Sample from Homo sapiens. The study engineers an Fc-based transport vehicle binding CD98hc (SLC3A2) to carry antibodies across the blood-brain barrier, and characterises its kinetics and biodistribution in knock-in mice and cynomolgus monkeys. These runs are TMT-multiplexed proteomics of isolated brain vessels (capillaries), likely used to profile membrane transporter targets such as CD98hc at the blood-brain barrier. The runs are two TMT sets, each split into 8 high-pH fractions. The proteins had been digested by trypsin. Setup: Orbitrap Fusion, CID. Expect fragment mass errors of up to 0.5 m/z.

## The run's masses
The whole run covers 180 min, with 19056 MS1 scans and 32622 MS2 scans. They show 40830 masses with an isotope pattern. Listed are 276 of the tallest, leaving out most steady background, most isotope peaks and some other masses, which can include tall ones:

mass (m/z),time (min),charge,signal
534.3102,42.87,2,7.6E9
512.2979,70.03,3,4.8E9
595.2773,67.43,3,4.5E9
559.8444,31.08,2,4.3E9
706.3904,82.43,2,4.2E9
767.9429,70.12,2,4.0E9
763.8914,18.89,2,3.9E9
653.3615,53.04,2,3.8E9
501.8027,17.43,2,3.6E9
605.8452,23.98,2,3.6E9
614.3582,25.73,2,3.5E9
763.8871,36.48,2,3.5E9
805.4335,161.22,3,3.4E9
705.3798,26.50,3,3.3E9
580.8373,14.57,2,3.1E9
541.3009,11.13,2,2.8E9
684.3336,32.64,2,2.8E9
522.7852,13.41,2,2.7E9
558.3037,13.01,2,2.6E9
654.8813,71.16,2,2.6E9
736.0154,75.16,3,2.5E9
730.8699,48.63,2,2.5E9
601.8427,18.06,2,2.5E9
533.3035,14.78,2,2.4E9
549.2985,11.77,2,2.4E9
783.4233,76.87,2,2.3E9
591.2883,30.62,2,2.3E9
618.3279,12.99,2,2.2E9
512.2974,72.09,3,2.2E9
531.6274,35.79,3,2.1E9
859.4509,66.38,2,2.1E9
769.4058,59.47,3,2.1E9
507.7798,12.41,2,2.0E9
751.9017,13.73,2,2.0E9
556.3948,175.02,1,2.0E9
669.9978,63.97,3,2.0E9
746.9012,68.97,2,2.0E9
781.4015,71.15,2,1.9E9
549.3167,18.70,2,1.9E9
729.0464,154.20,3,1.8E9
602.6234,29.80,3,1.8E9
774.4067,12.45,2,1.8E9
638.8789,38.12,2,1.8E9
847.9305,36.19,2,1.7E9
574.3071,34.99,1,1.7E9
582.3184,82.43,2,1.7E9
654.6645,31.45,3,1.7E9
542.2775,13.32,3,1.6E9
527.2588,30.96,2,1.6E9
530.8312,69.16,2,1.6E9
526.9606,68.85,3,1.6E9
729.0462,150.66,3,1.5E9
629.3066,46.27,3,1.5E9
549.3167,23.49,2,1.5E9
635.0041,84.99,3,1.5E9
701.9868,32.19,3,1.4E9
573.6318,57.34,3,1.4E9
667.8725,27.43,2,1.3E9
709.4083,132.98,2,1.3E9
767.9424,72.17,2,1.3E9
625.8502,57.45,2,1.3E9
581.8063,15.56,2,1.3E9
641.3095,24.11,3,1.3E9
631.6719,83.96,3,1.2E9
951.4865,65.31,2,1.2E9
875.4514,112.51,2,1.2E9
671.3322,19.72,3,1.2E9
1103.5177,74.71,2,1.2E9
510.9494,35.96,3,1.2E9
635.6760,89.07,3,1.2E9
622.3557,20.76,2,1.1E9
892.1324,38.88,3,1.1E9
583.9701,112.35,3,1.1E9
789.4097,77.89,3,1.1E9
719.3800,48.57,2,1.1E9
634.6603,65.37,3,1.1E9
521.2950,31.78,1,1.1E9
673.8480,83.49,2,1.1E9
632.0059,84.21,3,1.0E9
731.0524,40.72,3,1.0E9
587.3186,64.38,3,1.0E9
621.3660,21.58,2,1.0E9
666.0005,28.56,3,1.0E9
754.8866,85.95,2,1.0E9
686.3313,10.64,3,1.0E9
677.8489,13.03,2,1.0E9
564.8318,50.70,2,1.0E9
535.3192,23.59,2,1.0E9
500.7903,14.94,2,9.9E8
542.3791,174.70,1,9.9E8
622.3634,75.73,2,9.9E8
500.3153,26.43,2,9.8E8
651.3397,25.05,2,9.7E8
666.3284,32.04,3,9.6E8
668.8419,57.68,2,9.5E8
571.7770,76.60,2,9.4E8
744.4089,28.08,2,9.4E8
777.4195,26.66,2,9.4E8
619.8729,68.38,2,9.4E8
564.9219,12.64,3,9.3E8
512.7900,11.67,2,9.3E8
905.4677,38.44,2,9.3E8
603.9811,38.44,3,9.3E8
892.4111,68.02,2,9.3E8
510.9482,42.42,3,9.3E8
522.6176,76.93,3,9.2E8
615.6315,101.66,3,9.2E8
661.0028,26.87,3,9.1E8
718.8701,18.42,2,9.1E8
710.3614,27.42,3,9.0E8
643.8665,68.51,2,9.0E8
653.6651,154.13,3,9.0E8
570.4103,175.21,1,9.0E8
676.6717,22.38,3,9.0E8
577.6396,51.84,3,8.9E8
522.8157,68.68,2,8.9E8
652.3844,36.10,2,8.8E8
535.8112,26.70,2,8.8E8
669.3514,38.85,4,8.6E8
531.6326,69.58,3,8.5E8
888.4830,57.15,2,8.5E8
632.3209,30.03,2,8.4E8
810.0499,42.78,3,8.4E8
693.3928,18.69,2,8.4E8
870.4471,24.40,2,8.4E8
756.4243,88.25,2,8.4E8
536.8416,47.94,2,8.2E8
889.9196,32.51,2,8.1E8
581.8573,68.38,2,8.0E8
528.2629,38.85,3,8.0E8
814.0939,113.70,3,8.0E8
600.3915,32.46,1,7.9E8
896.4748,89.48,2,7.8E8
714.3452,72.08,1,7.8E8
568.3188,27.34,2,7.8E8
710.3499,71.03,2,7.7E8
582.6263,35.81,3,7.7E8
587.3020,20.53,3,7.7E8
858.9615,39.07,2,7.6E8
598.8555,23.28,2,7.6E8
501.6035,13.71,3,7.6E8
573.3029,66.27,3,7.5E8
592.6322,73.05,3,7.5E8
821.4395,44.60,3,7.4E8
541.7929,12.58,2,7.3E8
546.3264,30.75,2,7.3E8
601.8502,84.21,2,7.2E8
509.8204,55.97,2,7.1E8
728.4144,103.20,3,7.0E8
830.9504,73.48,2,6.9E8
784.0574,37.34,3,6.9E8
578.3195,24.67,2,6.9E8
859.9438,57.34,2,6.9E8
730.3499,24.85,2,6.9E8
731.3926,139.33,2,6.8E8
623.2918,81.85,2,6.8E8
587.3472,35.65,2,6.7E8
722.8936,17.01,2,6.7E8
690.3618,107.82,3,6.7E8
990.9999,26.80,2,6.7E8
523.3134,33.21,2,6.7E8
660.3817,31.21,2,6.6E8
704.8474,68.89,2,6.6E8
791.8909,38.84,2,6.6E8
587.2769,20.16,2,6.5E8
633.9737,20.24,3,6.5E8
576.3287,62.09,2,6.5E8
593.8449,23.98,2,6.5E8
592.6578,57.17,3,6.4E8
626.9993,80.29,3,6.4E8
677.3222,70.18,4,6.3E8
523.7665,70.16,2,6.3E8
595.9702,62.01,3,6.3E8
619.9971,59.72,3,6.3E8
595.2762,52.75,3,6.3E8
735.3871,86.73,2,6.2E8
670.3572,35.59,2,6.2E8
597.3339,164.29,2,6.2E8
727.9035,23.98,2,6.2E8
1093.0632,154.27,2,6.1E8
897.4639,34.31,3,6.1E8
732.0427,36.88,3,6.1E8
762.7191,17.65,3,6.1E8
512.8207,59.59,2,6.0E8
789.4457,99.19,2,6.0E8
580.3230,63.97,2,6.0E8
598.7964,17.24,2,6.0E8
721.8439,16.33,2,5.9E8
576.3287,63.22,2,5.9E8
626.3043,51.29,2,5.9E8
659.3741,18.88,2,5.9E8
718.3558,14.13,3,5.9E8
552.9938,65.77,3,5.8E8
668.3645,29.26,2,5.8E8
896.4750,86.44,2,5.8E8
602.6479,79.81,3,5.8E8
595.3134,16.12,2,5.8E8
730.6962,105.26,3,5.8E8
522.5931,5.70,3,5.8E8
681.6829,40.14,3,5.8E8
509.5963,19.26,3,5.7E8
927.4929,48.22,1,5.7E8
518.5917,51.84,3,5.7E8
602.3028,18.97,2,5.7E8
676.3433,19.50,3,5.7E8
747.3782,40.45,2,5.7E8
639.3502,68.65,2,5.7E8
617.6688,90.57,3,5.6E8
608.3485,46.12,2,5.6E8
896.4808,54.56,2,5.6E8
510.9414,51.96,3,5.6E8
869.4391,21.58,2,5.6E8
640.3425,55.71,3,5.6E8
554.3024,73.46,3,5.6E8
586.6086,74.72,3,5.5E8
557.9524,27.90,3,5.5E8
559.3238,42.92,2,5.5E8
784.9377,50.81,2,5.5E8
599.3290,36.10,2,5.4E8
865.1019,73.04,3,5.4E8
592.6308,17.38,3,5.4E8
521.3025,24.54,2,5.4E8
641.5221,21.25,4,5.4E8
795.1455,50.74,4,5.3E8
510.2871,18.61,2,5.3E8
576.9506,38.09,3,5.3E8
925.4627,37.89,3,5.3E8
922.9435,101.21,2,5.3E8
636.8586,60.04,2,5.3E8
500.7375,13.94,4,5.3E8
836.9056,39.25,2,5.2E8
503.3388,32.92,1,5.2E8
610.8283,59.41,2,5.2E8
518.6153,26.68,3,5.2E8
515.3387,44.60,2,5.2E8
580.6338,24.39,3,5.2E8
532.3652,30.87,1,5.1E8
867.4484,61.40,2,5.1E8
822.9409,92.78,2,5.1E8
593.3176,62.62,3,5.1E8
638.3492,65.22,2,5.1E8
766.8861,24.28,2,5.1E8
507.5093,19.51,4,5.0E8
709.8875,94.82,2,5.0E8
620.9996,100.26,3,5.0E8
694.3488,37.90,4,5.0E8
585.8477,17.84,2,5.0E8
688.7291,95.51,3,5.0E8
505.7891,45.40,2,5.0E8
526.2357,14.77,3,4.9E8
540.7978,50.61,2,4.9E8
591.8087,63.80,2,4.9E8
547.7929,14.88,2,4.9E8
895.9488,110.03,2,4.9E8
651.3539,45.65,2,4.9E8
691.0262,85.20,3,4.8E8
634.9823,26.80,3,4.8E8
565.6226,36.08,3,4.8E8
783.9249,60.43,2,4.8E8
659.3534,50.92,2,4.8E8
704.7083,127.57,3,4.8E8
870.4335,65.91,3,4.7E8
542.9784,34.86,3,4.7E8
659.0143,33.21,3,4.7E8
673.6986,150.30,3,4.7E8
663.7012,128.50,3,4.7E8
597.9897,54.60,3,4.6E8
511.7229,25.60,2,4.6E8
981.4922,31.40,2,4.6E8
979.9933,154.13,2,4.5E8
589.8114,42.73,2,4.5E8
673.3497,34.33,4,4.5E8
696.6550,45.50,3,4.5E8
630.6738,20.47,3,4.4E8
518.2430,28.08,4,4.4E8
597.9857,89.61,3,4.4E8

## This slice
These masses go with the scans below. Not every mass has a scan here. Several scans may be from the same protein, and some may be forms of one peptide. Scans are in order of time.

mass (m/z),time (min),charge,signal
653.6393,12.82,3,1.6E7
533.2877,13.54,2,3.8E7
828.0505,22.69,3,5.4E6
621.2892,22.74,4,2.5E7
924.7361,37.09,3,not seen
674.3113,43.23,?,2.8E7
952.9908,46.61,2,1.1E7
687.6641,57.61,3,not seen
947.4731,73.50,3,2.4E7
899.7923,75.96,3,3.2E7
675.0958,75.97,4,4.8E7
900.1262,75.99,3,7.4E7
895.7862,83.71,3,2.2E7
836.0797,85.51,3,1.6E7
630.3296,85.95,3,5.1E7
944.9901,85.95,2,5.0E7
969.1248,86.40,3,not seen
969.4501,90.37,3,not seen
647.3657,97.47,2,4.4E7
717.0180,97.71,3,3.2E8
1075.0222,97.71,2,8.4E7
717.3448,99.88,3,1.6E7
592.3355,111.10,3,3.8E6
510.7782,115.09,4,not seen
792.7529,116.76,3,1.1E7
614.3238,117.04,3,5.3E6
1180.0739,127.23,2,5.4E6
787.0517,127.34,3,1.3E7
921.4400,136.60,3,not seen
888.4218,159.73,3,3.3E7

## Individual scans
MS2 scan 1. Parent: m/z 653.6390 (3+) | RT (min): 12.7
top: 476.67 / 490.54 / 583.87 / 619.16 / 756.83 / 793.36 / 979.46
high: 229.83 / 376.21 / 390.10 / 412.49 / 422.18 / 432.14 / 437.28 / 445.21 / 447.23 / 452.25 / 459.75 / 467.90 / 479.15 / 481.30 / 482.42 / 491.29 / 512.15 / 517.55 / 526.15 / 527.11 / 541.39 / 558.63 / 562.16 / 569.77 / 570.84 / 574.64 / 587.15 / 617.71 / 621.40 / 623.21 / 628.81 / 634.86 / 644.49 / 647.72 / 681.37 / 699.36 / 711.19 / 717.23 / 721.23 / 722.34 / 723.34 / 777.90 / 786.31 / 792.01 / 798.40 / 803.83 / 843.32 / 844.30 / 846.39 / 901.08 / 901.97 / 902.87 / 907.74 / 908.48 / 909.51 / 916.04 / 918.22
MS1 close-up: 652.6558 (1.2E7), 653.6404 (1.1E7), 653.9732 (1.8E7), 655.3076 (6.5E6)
Interpreted peaks: 376.21: y1; 447.23: y2; 562.16: y3; 722.34: y4; 793.36: y5; 908.48: y6; 979.46: y7; 558.63: y8^2; 587.15: y9^2; 390.10: b1; 786.31: b4; 843.32: b5; 422.18: b5^2; 526.15: b7^2; 583.87: b8^2; 619.16: b9^2; 699.36: b10^2; 756.83: b11^2; 490.54: y7^2 or b6^2; 647.72: precursor-H2O^3; 723.34: y4 M+1; 844.30: b5 M+1; 909.51: y6 M+1
Suggested sequence: [+229.1629]-C[+57.0215]VC[+57.0215]HGHADAC[+57.0215]DAK[+229.1629]
Posterior probability: 99%

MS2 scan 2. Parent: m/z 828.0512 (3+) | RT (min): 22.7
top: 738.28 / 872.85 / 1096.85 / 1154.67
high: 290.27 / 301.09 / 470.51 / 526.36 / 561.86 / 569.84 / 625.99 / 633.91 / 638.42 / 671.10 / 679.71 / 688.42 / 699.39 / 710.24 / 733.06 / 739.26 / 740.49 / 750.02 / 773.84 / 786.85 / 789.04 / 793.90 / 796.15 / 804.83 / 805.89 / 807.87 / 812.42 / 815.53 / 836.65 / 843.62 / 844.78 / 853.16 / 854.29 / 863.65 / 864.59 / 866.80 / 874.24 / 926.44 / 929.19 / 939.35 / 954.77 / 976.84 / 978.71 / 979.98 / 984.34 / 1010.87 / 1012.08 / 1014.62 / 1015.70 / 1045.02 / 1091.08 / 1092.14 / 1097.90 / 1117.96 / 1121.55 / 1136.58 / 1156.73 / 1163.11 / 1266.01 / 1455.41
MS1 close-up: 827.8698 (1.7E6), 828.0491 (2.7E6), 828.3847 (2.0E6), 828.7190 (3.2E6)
Interpreted peaks: 290.27: y2; 796.15: y7; 853.16: y8; 984.34: y9; 1121.55: y10; 710.24: y14^2; 978.71: y21^2; 526.36: b3; 738.28: b5; 750.02: b15^2; 815.53: b16^2; 1010.87: b20^2; 1096.85: b22^2; 1154.67: b23^2; 786.85: y17-H2O^2; 872.85: y19^2 or b18^2
Suggested sequence: APK[+229.1629]PDGPGGGPGGSHMGGNYGDDR
Posterior probability: 99%

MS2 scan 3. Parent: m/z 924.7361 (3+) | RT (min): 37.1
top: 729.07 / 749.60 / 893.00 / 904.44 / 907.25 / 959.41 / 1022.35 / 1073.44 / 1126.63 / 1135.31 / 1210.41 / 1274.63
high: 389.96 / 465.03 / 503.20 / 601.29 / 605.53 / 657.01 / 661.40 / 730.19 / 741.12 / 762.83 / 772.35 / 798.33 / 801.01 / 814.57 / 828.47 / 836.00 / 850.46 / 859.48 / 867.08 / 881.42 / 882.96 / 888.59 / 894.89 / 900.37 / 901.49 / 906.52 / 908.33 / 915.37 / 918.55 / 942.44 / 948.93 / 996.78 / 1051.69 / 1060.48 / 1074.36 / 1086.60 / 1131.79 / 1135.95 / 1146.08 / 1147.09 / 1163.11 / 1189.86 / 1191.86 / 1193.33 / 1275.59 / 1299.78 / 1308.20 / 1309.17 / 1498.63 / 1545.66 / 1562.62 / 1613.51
Interpreted peaks: 601.29: y4; 729.07: y6; 959.41: y8; 1073.44: y9; 1210.41: y10; 1498.63: y12; 1613.51: y13; 1135.31: y20^2; 1191.86: y21^2; 503.20: b2; 900.37: b7; 1060.48: b8; 1274.63: b10; 1562.62: b12; 850.46: b13^2; 907.25: b14^2; 1022.35: b16^2; 1086.60: b18^2; 1299.78: b21^2; 1074.36: y9 M+1; 1275.59: b10 M+1
Suggested sequence: [+229.1629]-C[+57.0215]LPGSGVC[+57.0215]VDC[+57.0215]QHNTEGAHC[+57.0215]ER
Posterior probability: 99%

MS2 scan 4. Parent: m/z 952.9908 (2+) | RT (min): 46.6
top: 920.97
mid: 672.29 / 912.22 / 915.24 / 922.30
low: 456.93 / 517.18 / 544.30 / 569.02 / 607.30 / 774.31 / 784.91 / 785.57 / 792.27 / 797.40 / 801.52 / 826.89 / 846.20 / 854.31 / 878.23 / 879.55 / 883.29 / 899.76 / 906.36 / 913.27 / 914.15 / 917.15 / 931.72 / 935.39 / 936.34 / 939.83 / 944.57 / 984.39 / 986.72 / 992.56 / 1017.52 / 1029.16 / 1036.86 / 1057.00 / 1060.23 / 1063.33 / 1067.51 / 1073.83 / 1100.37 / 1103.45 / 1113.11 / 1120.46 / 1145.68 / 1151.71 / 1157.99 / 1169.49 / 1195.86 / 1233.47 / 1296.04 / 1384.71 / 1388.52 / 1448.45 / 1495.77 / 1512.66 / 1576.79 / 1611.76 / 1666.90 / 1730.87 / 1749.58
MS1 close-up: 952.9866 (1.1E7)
Interpreted peaks: 517.18: y4; 774.31: y6; 920.97: y7; 1120.46: y9; 1233.47: y10; 1448.45: y12; 1576.79: y13; 544.30: b3; 672.29: b4; 984.39: b7; 1388.52: b10; 1730.87: b13
Suggested sequence: [+229.1629]-VQSQLQAM[+15.9949]QENVER
Posterior probability: 99%

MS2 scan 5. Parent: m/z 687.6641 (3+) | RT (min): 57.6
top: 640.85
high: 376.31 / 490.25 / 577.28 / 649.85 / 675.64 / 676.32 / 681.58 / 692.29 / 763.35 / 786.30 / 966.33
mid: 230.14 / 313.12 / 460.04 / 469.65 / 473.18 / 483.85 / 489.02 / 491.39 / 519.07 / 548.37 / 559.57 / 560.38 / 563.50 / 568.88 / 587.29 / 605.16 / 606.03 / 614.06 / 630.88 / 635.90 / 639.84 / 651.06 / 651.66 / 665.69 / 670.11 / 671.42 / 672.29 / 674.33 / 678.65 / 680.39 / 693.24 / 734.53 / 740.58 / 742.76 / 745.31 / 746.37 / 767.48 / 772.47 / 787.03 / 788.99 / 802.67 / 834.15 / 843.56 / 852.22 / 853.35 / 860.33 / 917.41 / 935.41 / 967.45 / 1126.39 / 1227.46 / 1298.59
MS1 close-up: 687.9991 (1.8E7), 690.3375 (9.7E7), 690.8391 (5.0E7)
Interpreted peaks: 376.31: y1; 490.25: y2; 577.28: y3; 692.29: y4; 763.35: y5; 935.41: y7; 548.37: y8^2; 853.35: b5; 966.33: b6; 483.85: b6^2; 1126.39: b7; 1227.46: b8; 614.06: b8^2; 1298.59: b9; 649.85: b9^2; 786.30: b12^2; 674.33: y4-H2O; 745.31: y5-H2O; 917.41: y7-H2O; 640.85: b9-H2O^2; 676.32: b10-H2O^2; 605.16: b8-H2O^2 or y9^2; 742.76: b11^2 or y11^2; 681.58: precursor-H2O^3; 491.39: y2 M+1; 693.24: y4 M+1; 967.45: b6 M+1
Suggested sequence: [+229.1629]-GQYC[+57.0215]DIC[+57.0215]TAAN[+0.9840]SNK[+229.1629]
Posterior probability: 95%

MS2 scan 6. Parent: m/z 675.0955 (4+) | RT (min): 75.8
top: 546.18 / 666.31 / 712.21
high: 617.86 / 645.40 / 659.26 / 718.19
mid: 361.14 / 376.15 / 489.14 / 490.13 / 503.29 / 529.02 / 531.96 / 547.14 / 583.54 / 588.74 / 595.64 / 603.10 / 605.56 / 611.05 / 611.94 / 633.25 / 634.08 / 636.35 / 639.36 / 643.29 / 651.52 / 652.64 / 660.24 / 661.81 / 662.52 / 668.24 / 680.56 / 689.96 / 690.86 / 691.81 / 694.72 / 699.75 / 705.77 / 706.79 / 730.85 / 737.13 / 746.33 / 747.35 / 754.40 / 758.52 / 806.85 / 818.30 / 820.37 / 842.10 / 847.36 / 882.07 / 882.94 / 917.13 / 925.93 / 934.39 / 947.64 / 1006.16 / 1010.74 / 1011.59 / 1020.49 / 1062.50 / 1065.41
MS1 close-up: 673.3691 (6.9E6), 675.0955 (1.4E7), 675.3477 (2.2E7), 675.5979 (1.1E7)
Interpreted peaks: 361.14: y3; 489.14: y4; 546.18: y5; 659.26: y6; 746.33: y7; 847.36: y8; 934.39: y9; 1062.50: y10; 668.24: b4; 689.96: b10^2; 754.40: b11^2; 818.30: b12^2; 925.93: b14^2; 547.14: y5 M+1
Suggested sequence: [+229.1629]-HETAQQLEVLEQQSTSLGQDAR
Posterior probability: 99%

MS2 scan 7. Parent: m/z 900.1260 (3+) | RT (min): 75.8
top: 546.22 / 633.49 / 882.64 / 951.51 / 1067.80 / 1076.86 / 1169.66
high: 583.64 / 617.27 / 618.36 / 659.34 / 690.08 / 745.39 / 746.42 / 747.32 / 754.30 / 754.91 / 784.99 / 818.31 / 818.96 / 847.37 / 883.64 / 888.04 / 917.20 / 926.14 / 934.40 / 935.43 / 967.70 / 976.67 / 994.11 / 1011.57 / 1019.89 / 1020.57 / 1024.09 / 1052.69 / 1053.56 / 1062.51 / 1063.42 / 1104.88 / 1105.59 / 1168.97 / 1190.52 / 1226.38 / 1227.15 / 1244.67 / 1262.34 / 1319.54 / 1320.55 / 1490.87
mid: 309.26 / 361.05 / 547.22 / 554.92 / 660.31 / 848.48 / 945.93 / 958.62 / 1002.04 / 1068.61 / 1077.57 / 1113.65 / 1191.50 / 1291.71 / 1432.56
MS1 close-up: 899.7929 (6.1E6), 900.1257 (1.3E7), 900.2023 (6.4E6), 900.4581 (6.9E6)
Interpreted peaks: 361.05: y3; 546.22: y5; 659.34: y6; 746.42: y7; 847.37: y8; 934.40: y9; 1062.51: y10; 1190.52: y11; 1319.54: y12; 1432.56: y13; 951.51: y17^2; 583.64: b8^2; 633.49: b9^2; 690.08: b10^2; 754.30: b11^2; 818.31: b12^2; 882.64: b13^2; 926.14: b14^2; 976.67: b15^2; 1019.89: b16^2; 1076.86: b17^2; 1104.88: b18^2; 1168.97: b19^2; 1262.34: b21^2; 745.39: b11-H2O^2; 967.70: b15-H2O^2; 547.22: y5 M+1; 747.32: y7 M+1; 848.48: y8 M+1; 935.43: y9 M+1; 1063.42: y10 M+1; 1191.50: y11 M+1; 1320.55: y12 M+1
Suggested sequence: [+229.1629]-HETAQQLEVLEQQSTSLGQDAR isolated at M+1
Posterior probability: 90%

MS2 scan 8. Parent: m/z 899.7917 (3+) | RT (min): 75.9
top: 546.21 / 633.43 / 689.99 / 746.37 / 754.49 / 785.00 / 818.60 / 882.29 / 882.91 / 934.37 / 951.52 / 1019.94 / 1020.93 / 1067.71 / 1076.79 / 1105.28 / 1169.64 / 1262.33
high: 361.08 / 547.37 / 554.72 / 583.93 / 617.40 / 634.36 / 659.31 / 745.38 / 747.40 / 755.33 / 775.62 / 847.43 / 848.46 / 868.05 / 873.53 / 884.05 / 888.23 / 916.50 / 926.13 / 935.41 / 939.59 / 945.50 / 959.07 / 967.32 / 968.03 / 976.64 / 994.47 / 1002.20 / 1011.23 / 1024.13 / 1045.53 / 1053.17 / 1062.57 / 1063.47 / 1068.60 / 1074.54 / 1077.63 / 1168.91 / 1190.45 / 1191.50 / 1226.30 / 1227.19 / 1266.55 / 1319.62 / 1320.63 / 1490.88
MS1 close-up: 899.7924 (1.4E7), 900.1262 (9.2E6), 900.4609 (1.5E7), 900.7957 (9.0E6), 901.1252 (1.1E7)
Same neutral mass as scan 6, in a different charge state and at about the same time. Shared peaks include that scan's b14^2, y3, y5, y6, y7, y8, y9 and y10.
Interpreted peaks: 361.08: y3; 546.21: y5; 659.31: y6; 746.37: y7; 847.43: y8; 934.37: y9; 1062.57: y10; 1190.45: y11; 1319.62: y12; 951.52: y17^2; 583.93: b8^2; 633.43: b9^2; 689.99: b10^2; 754.49: b11^2; 818.60: b12^2; 882.91: b13^2; 926.13: b14^2; 976.64: b15^2; 1019.94: b16^2; 1076.79: b17^2; 1105.28: b18^2; 1168.91: b19^2; 1262.33: b21^2; 916.50: y9-H2O; 1045.53: y10-NH3; 745.38: b11-H2O^2; 873.53: b13-H2O^2; 547.37: y5 M+1; 747.40: y7 M+1; 848.46: y8 M+1; 935.41: y9 M+1; 1063.47: y10 M+1; 1320.63: y12 M+1
Suggested sequence: [+229.1629]-HETAQQLEVLEQQSTSLGQDAR
Posterior probability: 99%

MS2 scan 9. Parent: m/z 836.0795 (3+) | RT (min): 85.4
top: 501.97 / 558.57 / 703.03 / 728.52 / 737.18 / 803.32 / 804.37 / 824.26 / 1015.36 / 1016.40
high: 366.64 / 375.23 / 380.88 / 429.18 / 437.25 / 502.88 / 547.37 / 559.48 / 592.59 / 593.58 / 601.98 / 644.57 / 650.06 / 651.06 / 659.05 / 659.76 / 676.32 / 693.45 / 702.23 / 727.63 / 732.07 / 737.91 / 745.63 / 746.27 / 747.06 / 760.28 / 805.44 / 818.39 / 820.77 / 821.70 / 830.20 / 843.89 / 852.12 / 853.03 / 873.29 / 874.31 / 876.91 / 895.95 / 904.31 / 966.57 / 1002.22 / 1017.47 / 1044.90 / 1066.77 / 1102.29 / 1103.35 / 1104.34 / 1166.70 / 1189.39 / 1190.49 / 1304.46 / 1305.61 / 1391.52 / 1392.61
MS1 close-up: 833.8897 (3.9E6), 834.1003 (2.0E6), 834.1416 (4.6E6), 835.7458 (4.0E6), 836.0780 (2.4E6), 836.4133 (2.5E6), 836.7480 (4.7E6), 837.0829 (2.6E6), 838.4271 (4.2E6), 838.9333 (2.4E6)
Interpreted peaks: 375.23: y3; 803.32: y7; 1015.36: y9; 1189.39: y11; 1304.46: y12; 1391.52: y13; 693.45: y19^3; 429.18: b2; 760.28: b5; 380.88: b5^2; 873.29: b6; 437.25: b6^2; 501.97: b7^2; 558.57: b8^2; 601.98: b9^2; 659.76: b10^2; 703.03: b11^2; 746.27: b12^2; 966.57: b16^2; 1002.22: b17^2; 1066.77: b18^2; 1166.70: b20^2; 1102.29: y10 or b19^2; 830.20: precursor-H2O^3; 1305.61: y12 M+1; 1392.61: y13 M+1
Suggested sequence: [+229.1629]-QAPPHIELSN[+0.9840]SSPDPMAEAER
Posterior probability: 35%
Not ruled out: [+229.1629]-QAPPHIELSNSSPDPMAEAER isolated at M+1 (30%)
The extra dalton could be deamidation or an isotope peak.

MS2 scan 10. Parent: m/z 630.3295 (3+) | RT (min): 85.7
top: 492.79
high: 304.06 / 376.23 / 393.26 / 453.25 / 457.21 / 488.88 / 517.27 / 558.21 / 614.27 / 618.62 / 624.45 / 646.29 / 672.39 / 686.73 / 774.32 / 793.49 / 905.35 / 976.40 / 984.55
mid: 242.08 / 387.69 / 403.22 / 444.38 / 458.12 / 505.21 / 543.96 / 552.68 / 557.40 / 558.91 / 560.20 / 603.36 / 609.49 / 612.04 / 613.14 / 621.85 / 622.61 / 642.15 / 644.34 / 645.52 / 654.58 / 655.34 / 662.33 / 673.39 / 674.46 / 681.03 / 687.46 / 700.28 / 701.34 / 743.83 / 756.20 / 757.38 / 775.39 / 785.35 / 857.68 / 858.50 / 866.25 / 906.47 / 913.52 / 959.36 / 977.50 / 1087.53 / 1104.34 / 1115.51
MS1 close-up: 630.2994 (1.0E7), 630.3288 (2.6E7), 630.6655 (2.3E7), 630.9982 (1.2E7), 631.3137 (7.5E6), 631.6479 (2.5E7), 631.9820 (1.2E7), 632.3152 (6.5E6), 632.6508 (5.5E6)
Relative to scan 4, the neutral mass is about 16.00 Da lighter. Shared peaks include that scan's b4, b7, y4 and y6. Moved by the same mass: scan 4's y7 to 905.35, y9 to 1104.34.
Interpreted peaks: 304.06: y2; 403.22: y3; 517.27: y4; 646.29: y5; 774.32: y6; 387.69: y6^2; 905.35: y7; 453.25: y7^2; 976.40: y8; 488.88: y8^2; 1104.34: y9; 552.68: y9^2; 609.49: y10^2; 457.21: b2; 672.39: b4; 785.35: b5; 393.26: b5^2; 913.52: b6; 984.55: b7; 492.79: b7^2; 1115.51: b8; 558.21: b8^2; 686.73: b10^2; 743.83: b11^2; 793.49: b12^2; 959.36: y8-NH3; 644.34: a4; 757.38: a5 or y6-NH3; 624.45: precursor-H2O^3; 458.12: b2 M+1; 775.39: y6 M+1; 906.47: y7 M+1; 977.50: y8 M+1
Suggested sequence: [+229.1629]-VQSQLQAMQENVER
Posterior probability: 99%

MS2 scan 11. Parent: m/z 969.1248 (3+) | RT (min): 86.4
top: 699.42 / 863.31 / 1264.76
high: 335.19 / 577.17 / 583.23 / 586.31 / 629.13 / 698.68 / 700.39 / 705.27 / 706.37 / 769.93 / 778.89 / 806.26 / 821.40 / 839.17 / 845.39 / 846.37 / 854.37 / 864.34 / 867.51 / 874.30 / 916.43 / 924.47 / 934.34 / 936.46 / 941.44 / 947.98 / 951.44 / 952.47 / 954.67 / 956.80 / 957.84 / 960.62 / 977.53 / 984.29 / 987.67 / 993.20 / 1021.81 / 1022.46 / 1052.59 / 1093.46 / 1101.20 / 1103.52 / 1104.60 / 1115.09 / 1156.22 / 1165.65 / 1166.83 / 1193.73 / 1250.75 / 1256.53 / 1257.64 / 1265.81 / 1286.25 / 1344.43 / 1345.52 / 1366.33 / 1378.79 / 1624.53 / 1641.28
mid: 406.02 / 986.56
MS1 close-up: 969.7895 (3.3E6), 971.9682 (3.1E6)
Interpreted peaks: 335.19: y2; 406.02: y3; 577.17: y5; 705.27: y6; 806.26: y7; 863.31: y8; 934.34: y9; 821.40: y15^2; 586.31: b3; 699.42: b4; 867.51: b6; 924.47: b7; 1052.59: b8; 1165.65: b9; 1264.76: b10; 1378.79: b11; 769.93: b12^2; 951.44: b15^2; 986.56: b16^2; 1022.46: b17^2; 1101.20: b19^2; 1193.73: b21^2; 1250.75: b22^2; 1286.25: b23^2; 1366.33: b24^2; 845.39: y8-H2O; 916.43: y9-H2O; 1624.53: y15-NH3; 977.53: b16-H2O^2; 1156.22: b20-H2O^2; 700.39: b4 M+1; 864.34: y8 M+1; 1166.83: b9 M+1; 1265.81: b10 M+1
Suggested sequence: [+229.1629]-EQVLPAGQIVNC[+57.0215]DC[+57.0215]SAAGTQGNAC[+57.0215]R
Posterior probability: 99%

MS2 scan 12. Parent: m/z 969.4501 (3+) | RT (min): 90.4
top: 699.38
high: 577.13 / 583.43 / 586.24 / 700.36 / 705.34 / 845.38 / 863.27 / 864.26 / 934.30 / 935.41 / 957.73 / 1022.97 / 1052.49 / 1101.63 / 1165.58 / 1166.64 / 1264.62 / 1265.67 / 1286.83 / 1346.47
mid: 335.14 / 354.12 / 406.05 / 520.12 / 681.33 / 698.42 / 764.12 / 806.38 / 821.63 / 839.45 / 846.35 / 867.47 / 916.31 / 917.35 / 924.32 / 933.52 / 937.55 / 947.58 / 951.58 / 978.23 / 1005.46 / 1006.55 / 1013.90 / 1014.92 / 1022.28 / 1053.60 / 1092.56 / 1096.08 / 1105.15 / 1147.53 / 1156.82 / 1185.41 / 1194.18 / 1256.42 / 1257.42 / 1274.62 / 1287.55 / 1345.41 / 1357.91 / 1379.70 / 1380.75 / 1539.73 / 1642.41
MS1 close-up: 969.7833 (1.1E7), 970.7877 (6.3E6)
Compared with scan 11, the neutral mass is about 0.98 Da heavier. Recurring here: scan 11's y2, y3, y5, y6, y7, y8, y9 and y15^2.
Interpreted peaks: 335.14: y2; 406.05: y3; 520.12: y4; 577.13: y5; 705.34: y6; 806.38: y7; 863.27: y8; 934.30: y9; 1005.46: y10; 764.12: y14^2; 1642.41: y15; 821.63: y15^2; 1274.62: y24^2; 586.24: b3; 699.38: b4; 867.47: b6; 924.32: b7; 1052.49: b8; 1264.62: b10; 1379.70: b11; 1539.73: b12; 951.58: b15^2; 1022.28: b17^2; 1101.63: b19^2; 1194.18: b21^2; 1286.83: b23^2; 916.31: y9-H2O; 681.33: b4-H2O; 1147.53: b9-H2O; 839.45: a6; 1092.56: b19-H2O^2 or y11; 1165.58: b9 or b20^2; 700.36: b4 M+1; 864.26: y8 M+1; 917.35: y9-H2O M+1; 935.41: y9 M+1; 1006.55: y10 M+1; 1053.60: b8 M+1; 1265.67: b10 M+1; 1380.75: b11 M+1
Suggested sequence: [+229.1629]-EQVLPAGQIVN[+0.9840]C[+57.0215]DC[+57.0215]SAAGTQGNAC[+57.0215]R
Posterior probability: 50%
Not ruled out: [+229.1629]-EQVLPAGQ[+0.9840]IVNC[+57.0215]DC[+57.0215]SAAGTQGNAC[+57.0215]R (45%)
The fragments leave the site open.

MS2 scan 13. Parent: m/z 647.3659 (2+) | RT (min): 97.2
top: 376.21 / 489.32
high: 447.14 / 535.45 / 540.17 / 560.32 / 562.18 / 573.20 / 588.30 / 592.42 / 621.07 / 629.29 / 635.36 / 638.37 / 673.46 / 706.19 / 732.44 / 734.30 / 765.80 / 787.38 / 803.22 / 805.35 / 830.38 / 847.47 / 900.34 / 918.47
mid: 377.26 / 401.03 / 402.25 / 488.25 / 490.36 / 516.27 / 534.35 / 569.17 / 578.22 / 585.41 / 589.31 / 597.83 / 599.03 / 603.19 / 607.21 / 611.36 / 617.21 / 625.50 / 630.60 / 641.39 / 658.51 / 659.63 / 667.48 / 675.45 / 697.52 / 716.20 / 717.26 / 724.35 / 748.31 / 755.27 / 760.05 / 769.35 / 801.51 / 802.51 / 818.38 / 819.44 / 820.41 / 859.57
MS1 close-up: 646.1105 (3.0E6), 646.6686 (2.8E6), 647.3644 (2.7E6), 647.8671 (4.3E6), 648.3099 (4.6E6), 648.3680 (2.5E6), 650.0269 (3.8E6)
Interpreted peaks: 376.21: y1; 489.32: y2; 588.30: y3; 675.45: y4; 732.44: y5; 847.47: y6; 447.14: b4; 562.18: b5; 706.19: b7; 805.35: b8; 918.47: b9; 638.37: precursor-H2O^2; 377.26: y1 M+1; 490.36: y2 M+1; 589.31: y3 M+1
Suggested sequence: LGFEDGSVLK[+229.1629]
Posterior probability: 99%

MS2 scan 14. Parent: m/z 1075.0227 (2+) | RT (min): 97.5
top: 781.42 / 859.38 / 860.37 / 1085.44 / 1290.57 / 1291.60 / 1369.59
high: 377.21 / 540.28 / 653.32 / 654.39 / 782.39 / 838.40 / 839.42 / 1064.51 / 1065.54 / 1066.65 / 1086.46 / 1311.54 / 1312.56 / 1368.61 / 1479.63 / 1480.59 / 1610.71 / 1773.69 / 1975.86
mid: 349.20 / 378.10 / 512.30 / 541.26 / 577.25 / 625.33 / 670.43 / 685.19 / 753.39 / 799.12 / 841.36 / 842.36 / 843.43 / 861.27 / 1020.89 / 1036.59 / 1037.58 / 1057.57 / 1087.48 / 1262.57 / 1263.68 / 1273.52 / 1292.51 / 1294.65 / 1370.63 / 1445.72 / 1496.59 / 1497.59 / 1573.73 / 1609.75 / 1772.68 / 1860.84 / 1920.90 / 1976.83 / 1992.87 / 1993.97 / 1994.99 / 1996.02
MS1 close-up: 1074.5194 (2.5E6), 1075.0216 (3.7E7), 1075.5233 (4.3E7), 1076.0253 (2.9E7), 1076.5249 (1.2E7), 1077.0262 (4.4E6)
Interpreted peaks: 577.25: y5; 859.38: y8; 1085.44: y10; 1311.54: y12; 1368.61: y13; 1496.59: y14; 1609.75: y15; 1772.68: y16; 377.21: b1; 540.28: b2; 653.32: b3; 781.42: b4; 838.40: b5; 1064.51: b7; 1290.57: b9; 841.36: y8-H2O; 842.36: y8-NH3; 1294.65: y12-NH3; 1479.63: y14-NH3; 1273.52: b9-NH3; 1369.59: b10-H2O; 349.20: a1; 512.30: a2; 625.33: a3; 753.39: a4; 1036.59: a7; 1262.57: a9; 1065.54: precursor-H2O^2; 378.10: b1 M+1; 541.26: b2 M+1; 782.39: b4 M+1; 839.42: b5 M+1; 843.43: y8-NH3 M+1; 860.37: y8 M+1; 1086.46: y10 M+1
Suggested sequence: [+229.1629]-FYLQGPEPEPGQGTEDR
Posterior probability: 99%

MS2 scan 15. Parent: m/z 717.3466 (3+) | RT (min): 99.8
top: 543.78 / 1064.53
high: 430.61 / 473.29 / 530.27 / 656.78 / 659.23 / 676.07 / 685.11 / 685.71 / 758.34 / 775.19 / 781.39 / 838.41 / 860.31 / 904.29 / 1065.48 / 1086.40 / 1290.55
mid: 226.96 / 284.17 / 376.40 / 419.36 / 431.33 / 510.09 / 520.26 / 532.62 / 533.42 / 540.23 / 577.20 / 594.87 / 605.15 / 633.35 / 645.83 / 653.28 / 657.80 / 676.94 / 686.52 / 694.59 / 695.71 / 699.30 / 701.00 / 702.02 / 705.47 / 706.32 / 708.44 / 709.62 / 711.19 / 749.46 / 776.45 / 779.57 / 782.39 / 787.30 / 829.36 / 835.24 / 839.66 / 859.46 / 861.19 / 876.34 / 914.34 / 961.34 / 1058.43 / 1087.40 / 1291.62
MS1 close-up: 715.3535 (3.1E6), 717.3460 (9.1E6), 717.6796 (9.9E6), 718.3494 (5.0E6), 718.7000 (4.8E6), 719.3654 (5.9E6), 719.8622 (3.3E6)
Relative to scan 14, the neutral mass is about 0.99 Da heavier. Shared peaks include scan 14's b2, b3, b4, b5, b7, b9 and y5.
Interpreted peaks: 520.26: y4; 577.20: y5; 860.31: y8; 430.61: y8^2; 1086.40: y10; 543.78: y10^2; 656.78: y12^2; 749.46: y14^2; 540.23: b2; 653.28: b3; 781.39: b4; 838.41: b5; 1064.53: b7; 1290.55: b9; 645.83: b9^2; 694.59: b10^2; 787.30: b12^2; 782.39: b4 M+1; 861.19: y8 M+1; 1065.48: b7 M+1; 1087.40: y10 M+1; 1291.62: b9 M+1
Suggested sequence: [+229.1629]-FYLQGPEPEPGQ[+0.9840]GTEDR
Posterior probability: 95%

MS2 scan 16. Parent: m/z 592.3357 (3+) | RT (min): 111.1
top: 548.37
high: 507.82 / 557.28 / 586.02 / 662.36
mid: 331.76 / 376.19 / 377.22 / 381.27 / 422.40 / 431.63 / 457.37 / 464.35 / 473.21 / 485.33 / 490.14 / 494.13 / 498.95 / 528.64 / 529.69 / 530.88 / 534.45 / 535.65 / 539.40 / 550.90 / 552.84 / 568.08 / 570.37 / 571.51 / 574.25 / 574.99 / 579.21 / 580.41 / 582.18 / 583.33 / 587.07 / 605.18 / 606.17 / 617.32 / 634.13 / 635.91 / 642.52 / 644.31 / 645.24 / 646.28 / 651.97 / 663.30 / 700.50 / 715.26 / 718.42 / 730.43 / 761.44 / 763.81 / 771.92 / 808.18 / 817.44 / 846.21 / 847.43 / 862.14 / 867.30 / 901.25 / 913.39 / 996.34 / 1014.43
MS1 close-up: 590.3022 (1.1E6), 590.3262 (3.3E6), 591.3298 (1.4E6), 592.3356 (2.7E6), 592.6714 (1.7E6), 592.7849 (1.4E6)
Interpreted peaks: 376.19: y1; 490.14: y2; 605.18: y3; 662.36: y4; 761.44: y5; 431.63: y6^2; 913.39: b6; 1014.43: b7; 507.82: b7^2; 557.28: b8^2; 644.31: y4-H2O; 498.95: b7-H2O^2; 548.37: b8-H2O^2; 606.17: y3 M+1; 663.30: y4 M+1
Suggested sequence: [+229.1629]-DQIVDLTVGN[+0.9840]NK[+229.1629]
Posterior probability: 70%
Not ruled out: [+229.1629]-DQIVDLTVGNN[+0.9840]K[+229.1629] (30%)
The fragments leave the site open.

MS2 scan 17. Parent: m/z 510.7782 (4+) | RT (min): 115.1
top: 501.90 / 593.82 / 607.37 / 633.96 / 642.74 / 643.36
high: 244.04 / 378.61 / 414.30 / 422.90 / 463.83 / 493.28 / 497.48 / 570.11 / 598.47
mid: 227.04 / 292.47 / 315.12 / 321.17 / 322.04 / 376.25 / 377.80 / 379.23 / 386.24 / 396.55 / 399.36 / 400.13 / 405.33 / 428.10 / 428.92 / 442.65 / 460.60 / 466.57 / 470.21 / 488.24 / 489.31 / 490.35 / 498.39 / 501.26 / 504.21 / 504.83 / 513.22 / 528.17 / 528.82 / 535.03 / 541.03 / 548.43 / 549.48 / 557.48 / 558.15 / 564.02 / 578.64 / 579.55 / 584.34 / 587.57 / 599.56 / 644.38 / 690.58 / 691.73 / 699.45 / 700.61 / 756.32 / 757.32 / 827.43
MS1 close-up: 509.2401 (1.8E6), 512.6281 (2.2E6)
Interpreted peaks: 376.25: y1; 584.34: y3; 463.83: y7^2; 578.64: y9^2; 607.37: y10^2; 642.74: y11^2; 699.45: y12^2; 244.04: b2; 315.12: b3; 756.32: b7; 827.43: b8; 414.30: b8^2; 442.65: b9^2; 493.28: b10^2; 690.58: y12-H2O^2; 227.04: b2-NH3; 757.32: b7 M+1
Suggested sequence: DQASQLLAGTEATLGHAK[+229.1629]
Posterior probability: 99%

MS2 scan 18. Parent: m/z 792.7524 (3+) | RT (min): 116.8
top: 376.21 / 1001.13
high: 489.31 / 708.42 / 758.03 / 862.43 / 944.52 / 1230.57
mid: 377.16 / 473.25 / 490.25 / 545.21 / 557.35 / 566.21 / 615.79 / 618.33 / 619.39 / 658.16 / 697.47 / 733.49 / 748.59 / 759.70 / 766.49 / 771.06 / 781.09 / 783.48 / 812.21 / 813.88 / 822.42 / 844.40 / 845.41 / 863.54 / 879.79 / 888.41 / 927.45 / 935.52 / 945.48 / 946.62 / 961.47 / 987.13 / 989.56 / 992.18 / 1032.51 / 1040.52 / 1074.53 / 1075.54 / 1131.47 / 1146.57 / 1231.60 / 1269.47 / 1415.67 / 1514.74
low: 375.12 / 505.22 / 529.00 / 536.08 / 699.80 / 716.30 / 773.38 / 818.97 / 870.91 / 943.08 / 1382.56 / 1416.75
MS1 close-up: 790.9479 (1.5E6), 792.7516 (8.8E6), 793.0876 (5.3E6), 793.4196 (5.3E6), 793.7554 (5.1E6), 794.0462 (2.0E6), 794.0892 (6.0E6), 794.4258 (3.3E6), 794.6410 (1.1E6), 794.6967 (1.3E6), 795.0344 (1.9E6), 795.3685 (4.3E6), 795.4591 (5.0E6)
Interpreted peaks: 376.21: y1; 489.31: y2; 618.33: y3; 733.49: y4; 862.43: y5; 961.47: y6; 1032.51: y7; 1146.57: y8; 505.22: b2; 619.39: b3; 1074.53: b7; 1131.47: b8; 566.21: b8^2; 1230.57: b9; 615.79: b9^2; 1415.67: b11; 708.42: b11^2; 1514.74: b12; 758.03: b12^2; 944.52: b15^2; 1001.13: b16^2; 557.35: b8-H2O^2; 935.52: b15-H2O^2; 490.25: y2 M+1; 863.54: y5 M+1; 1075.54: b7 M+1; 1231.60: b9 M+1; 1416.75: b11 M+1
Suggested sequence: [+229.1629]-FQNPQTEGVNAVEDEIK[+229.1629]
Posterior probability: 99%

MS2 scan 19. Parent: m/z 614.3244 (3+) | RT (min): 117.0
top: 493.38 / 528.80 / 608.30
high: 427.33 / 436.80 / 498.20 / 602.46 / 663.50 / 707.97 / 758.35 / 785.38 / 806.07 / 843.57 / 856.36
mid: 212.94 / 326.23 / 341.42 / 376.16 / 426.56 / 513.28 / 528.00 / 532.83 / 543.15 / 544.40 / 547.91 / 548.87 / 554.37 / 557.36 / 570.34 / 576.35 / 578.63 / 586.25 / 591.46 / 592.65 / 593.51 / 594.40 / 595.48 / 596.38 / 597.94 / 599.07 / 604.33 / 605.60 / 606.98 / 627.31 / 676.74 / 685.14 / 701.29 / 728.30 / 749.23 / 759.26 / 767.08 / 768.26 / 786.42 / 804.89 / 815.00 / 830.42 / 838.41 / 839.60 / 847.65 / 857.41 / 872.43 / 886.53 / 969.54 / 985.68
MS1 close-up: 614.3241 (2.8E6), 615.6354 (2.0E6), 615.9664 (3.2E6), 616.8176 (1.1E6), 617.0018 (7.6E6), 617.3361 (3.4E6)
Interpreted peaks: 326.23: y3; 427.33: y4; 498.20: y5; 627.31: y6; 728.30: y7; 785.38: y8; 856.36: y9; 969.54: y10; 605.60: y12^2; 685.14: y14^2; 872.43: b6; 436.80: b6^2; 493.38: b7^2; 528.80: b8^2; 557.36: b9^2; 707.97: b12^2; 758.35: b13^2; 815.00: b14^2; 843.57: b15^2; 663.50: b11-H2O^2; 806.07: b14-H2O^2; 786.42: y8 M+1; 857.41: y9 M+1
Suggested sequence: [+229.1629]-DQASQLLAGTEATLGH
Posterior probability: 99%

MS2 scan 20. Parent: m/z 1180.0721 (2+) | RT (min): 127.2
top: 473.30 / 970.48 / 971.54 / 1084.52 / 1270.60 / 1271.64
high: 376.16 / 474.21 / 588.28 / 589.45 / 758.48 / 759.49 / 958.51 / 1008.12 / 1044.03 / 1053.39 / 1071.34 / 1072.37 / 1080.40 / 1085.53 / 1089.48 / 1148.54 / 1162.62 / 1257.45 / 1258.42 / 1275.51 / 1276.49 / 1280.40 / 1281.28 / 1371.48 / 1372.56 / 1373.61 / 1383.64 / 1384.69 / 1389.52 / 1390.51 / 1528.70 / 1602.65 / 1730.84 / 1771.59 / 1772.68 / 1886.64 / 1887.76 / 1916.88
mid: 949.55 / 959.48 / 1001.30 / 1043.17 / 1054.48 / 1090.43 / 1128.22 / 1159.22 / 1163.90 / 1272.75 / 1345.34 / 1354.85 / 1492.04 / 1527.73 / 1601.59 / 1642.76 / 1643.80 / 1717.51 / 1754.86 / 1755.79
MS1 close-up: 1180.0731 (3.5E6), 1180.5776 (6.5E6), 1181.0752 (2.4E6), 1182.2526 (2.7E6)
Interpreted peaks: 376.16: y1; 473.30: y2; 588.28: y3; 758.48: y5; 970.48: y7; 1084.52: y8; 1270.60: y9; 1383.64: y10; 1527.73: y12; 1642.76: y13; 958.51: y16^2; 1008.12: y17^2; 1089.48: b11; 1275.51: b12; 1389.52: b13; 1601.59: b15; 1886.64: b18; 949.55: y16-H2O^2; 1071.34: b11-H2O; 1257.45: b12-H2O; 1371.48: b13-H2O; 1372.56: b13-NH3; 474.21: y2 M+1; 589.45: y3 M+1; 1085.53: y8 M+1; 1090.43: b11 M+1; 1373.61: b13-NH3 M+1; 1390.51: b13 M+1; 1643.80: y13 M+1
Suggested sequence: C[+57.0215]IAVGESDGSIWNPDGIDPK[+229.1629]
Posterior probability: 99%

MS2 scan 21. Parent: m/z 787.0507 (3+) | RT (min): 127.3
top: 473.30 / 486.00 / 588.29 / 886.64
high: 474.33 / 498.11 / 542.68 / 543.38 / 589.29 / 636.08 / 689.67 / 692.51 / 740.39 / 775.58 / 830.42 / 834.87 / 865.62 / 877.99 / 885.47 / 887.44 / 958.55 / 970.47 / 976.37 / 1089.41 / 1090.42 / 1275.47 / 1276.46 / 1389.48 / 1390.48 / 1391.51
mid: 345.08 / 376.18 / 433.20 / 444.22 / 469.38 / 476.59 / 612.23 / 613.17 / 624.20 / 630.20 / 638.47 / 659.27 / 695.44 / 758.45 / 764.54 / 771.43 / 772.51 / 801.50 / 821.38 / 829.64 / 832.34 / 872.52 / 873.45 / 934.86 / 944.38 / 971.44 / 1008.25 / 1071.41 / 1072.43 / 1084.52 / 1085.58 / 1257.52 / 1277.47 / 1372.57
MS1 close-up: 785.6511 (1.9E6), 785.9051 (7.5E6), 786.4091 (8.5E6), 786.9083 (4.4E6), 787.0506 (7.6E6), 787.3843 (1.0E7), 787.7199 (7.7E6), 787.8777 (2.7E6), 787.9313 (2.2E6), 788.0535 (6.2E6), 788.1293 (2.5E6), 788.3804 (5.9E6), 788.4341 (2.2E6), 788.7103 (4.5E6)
The same neutral mass as scan 20, in a different charge state and at about the same time. The peaks in common include that scan's y1, y2, y3, y5, y7, y8, y16^2 and y17^2.
Interpreted peaks: 376.18: y1; 473.30: y2; 588.29: y3; 758.45: y5; 873.45: y6; 970.47: y7; 486.00: y7^2; 1084.52: y8; 542.68: y8^2; 636.08: y9^2; 692.51: y10^2; 764.54: y12^2; 865.62: y14^2; 958.55: y16^2; 1008.25: y17^2; 345.08: b3; 444.22: b4; 630.20: b6; 832.34: b8; 976.37: b10; 1089.41: b11; 1275.47: b12; 638.47: b12^2; 1389.48: b13; 695.44: b13^2; 801.50: b15^2; 886.64: b17^2; 944.38: b18^2; 740.39: y5-H2O; 612.23: b6-H2O; 1071.41: b11-H2O; 1257.52: b12-H2O; 934.86: b18-H2O^2; 474.33: y2 M+1; 589.29: y3 M+1; 971.44: y7 M+1; 1090.42: b11 M+1; 1390.48: b13 M+1
Suggested sequence: C[+57.0215]IAVGESDGSIWNPDGIDPK[+229.1629]
Posterior probability: 99%

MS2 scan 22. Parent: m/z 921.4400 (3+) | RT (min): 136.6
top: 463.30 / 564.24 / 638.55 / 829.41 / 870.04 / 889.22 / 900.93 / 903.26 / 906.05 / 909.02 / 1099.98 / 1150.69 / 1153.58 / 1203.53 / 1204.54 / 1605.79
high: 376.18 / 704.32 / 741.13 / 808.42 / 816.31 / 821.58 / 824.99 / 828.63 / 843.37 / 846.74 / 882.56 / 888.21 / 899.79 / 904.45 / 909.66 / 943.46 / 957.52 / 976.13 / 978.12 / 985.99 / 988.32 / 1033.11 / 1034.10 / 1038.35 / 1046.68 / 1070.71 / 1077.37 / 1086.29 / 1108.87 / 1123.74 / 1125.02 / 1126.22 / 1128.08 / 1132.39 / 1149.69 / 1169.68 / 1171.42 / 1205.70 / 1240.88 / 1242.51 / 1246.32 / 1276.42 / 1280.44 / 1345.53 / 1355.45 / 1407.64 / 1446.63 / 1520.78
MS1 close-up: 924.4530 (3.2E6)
Interpreted peaks: 376.18: y1; 463.30: y2; 564.24: y3; 808.42: y5; 1171.42: y8; 1242.51: y9; 1355.45: y10; 843.37: y13^2; 1203.53: y20^2; 1077.37: b10; 1276.42: b12; 1407.64: b13; 704.32: b13^2; 1520.78: b14; 870.04: b16^2; 1099.98: b20^2; 1150.69: b21^2; 978.12: b18^2 or y16^2
Suggested sequence: DQLEAHIQAAQAMLAM[+15.9949]DTDETSK[+229.1629]
Posterior probability: 95%

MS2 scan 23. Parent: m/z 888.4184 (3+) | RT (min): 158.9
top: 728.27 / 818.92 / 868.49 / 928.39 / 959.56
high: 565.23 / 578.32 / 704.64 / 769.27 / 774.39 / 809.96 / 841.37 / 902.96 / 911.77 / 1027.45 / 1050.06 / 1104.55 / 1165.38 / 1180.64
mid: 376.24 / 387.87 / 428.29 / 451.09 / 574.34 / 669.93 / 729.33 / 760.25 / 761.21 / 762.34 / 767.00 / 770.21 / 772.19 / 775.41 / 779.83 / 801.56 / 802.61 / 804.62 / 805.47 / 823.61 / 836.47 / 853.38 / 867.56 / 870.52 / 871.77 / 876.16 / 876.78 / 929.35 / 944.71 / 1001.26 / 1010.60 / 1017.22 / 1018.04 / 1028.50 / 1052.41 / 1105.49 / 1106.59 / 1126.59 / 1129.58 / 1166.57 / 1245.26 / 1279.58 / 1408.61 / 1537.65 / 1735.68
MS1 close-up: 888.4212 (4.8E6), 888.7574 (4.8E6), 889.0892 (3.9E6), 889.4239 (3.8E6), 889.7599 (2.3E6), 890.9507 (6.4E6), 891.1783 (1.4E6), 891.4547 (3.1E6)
Interpreted peaks: 451.09: y3; 565.23: y4; 728.27: y5; 841.37: y6; 928.39: y7; 1027.45: y8; 1126.59: y9; 836.47: b5; 1165.38: b8; 1279.58: b9; 1408.61: b10; 704.64: b10^2; 1537.65: b11; 769.27: b11^2; 818.92: b12^2; 1735.68: b13; 868.49: b13^2; 911.77: b14^2; 1050.06: b16^2; 1180.64: b18^2; 1245.26: b19^2; 760.25: b11-H2O^2; 809.96: b12-H2O^2; 902.96: b14-H2O^2; 959.56: b15-H2O^2; 1052.41: b7 or y17^2; 729.33: y5 M+1; 929.35: y7 M+1; 1028.50: y8 M+1; 1166.57: b8 M+1
Suggested sequence: [+229.1629]-GC[+57.0215]IEM[+15.9949]DTLNEEVVSLYNFER
Posterior probability: 99%

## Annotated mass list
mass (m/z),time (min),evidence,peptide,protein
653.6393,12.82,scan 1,[+229.1629]-C[+57.0215]VC[+57.0215]HGHADAC[+57.0215]DAK[+229.1629],LAMA5
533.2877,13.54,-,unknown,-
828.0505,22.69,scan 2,APK[+229.1629]PDGPGGGPGGSHMGGNYGDDR,FUS
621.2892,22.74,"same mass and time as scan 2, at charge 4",APK[+229.1629]PDGPGGGPGGSHMGGNYGDDR,FUS
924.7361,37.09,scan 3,[+229.1629]-C[+57.0215]LPGSGVC[+57.0215]VDC[+57.0215]QHNTEGAHC[+57.0215]ER,LAMA5
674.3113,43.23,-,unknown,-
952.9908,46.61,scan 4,[+229.1629]-VQSQLQAM[+15.9949]QENVER,LAMA5
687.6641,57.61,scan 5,[+229.1629]-GQYC[+57.0215]DIC[+57.0215]TAAN[+0.9840]SNK[+229.1629],LAMA5
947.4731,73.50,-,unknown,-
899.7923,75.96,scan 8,[+229.1629]-HETAQQLEVLEQQSTSLGQDAR,LAMA5
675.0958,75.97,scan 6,[+229.1629]-HETAQQLEVLEQQSTSLGQDAR,LAMA5
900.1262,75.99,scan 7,[+229.1629]-HETAQQLEVLEQQSTSLGQDAR isolated at M+1,LAMA5
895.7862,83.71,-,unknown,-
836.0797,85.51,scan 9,[+229.1629]-QAPPHIELSN[+0.9840]SSPDPMAEAER (only a guess),"PALM2AKAP2, if the peptide is right"
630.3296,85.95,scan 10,[+229.1629]-VQSQLQAMQENVER,LAMA5
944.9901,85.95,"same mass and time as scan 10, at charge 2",[+229.1629]-VQSQLQAMQENVER,LAMA5
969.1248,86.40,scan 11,[+229.1629]-EQVLPAGQIVNC[+57.0215]DC[+57.0215]SAAGTQGNAC[+57.0215]R,LAMA5
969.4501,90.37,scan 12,[+229.1629]-EQVLPAGQIVN[+0.9840]C[+57.0215]DC[+57.0215]SAAGTQGNAC[+57.0215]R (site uncertain),LAMA5
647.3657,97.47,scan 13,LGFEDGSVLK[+229.1629],UCHL1
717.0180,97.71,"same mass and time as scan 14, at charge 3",[+229.1629]-FYLQGPEPEPGQGTEDR,LAMA5
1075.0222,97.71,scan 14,[+229.1629]-FYLQGPEPEPGQGTEDR,LAMA5
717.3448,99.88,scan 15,[+229.1629]-FYLQGPEPEPGQ[+0.9840]GTEDR,LAMA5
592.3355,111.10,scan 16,[+229.1629]-DQIVDLTVGN[+0.9840]NK[+229.1629] (site uncertain),"KRT9 (or a close relative), a contaminant"
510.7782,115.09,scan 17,DQASQLLAGTEATLGHAK[+229.1629],LAMA5
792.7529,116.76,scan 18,[+229.1629]-FQNPQTEGVNAVEDEIK[+229.1629],AAK1
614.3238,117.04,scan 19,[+229.1629]-DQASQLLAGTEATLGH,LAMA5
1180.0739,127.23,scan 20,C[+57.0215]IAVGESDGSIWNPDGIDPK[+229.1629],GLUD1 (or a close relative)
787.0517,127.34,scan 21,C[+57.0215]IAVGESDGSIWNPDGIDPK[+229.1629],GLUD1 (or a close relative)
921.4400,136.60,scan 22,DQLEAHIQAAQAMLAM[+15.9949]DTDETSK[+229.1629],LAMA5
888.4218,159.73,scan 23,[+229.1629]-GC[+57.0215]IEM[+15.9949]DTLNEEVVSLYNFER,LAMA5

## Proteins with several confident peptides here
- Scans 1, 3, 4, 5, 6, 7, 8, 10, 11, 12, 14, 15, 17, 19, 22 and 23: 11 peptides of Laminin subunit alpha-5 (LAMA5, O15230). These scans cover residues 100-113, 300-312, 483-507, 1873-1894, 2227-2248, 2259-2276, 2605-2627, 2646-2659, 2764-2780 and 2898-2917 of its 3695 residues.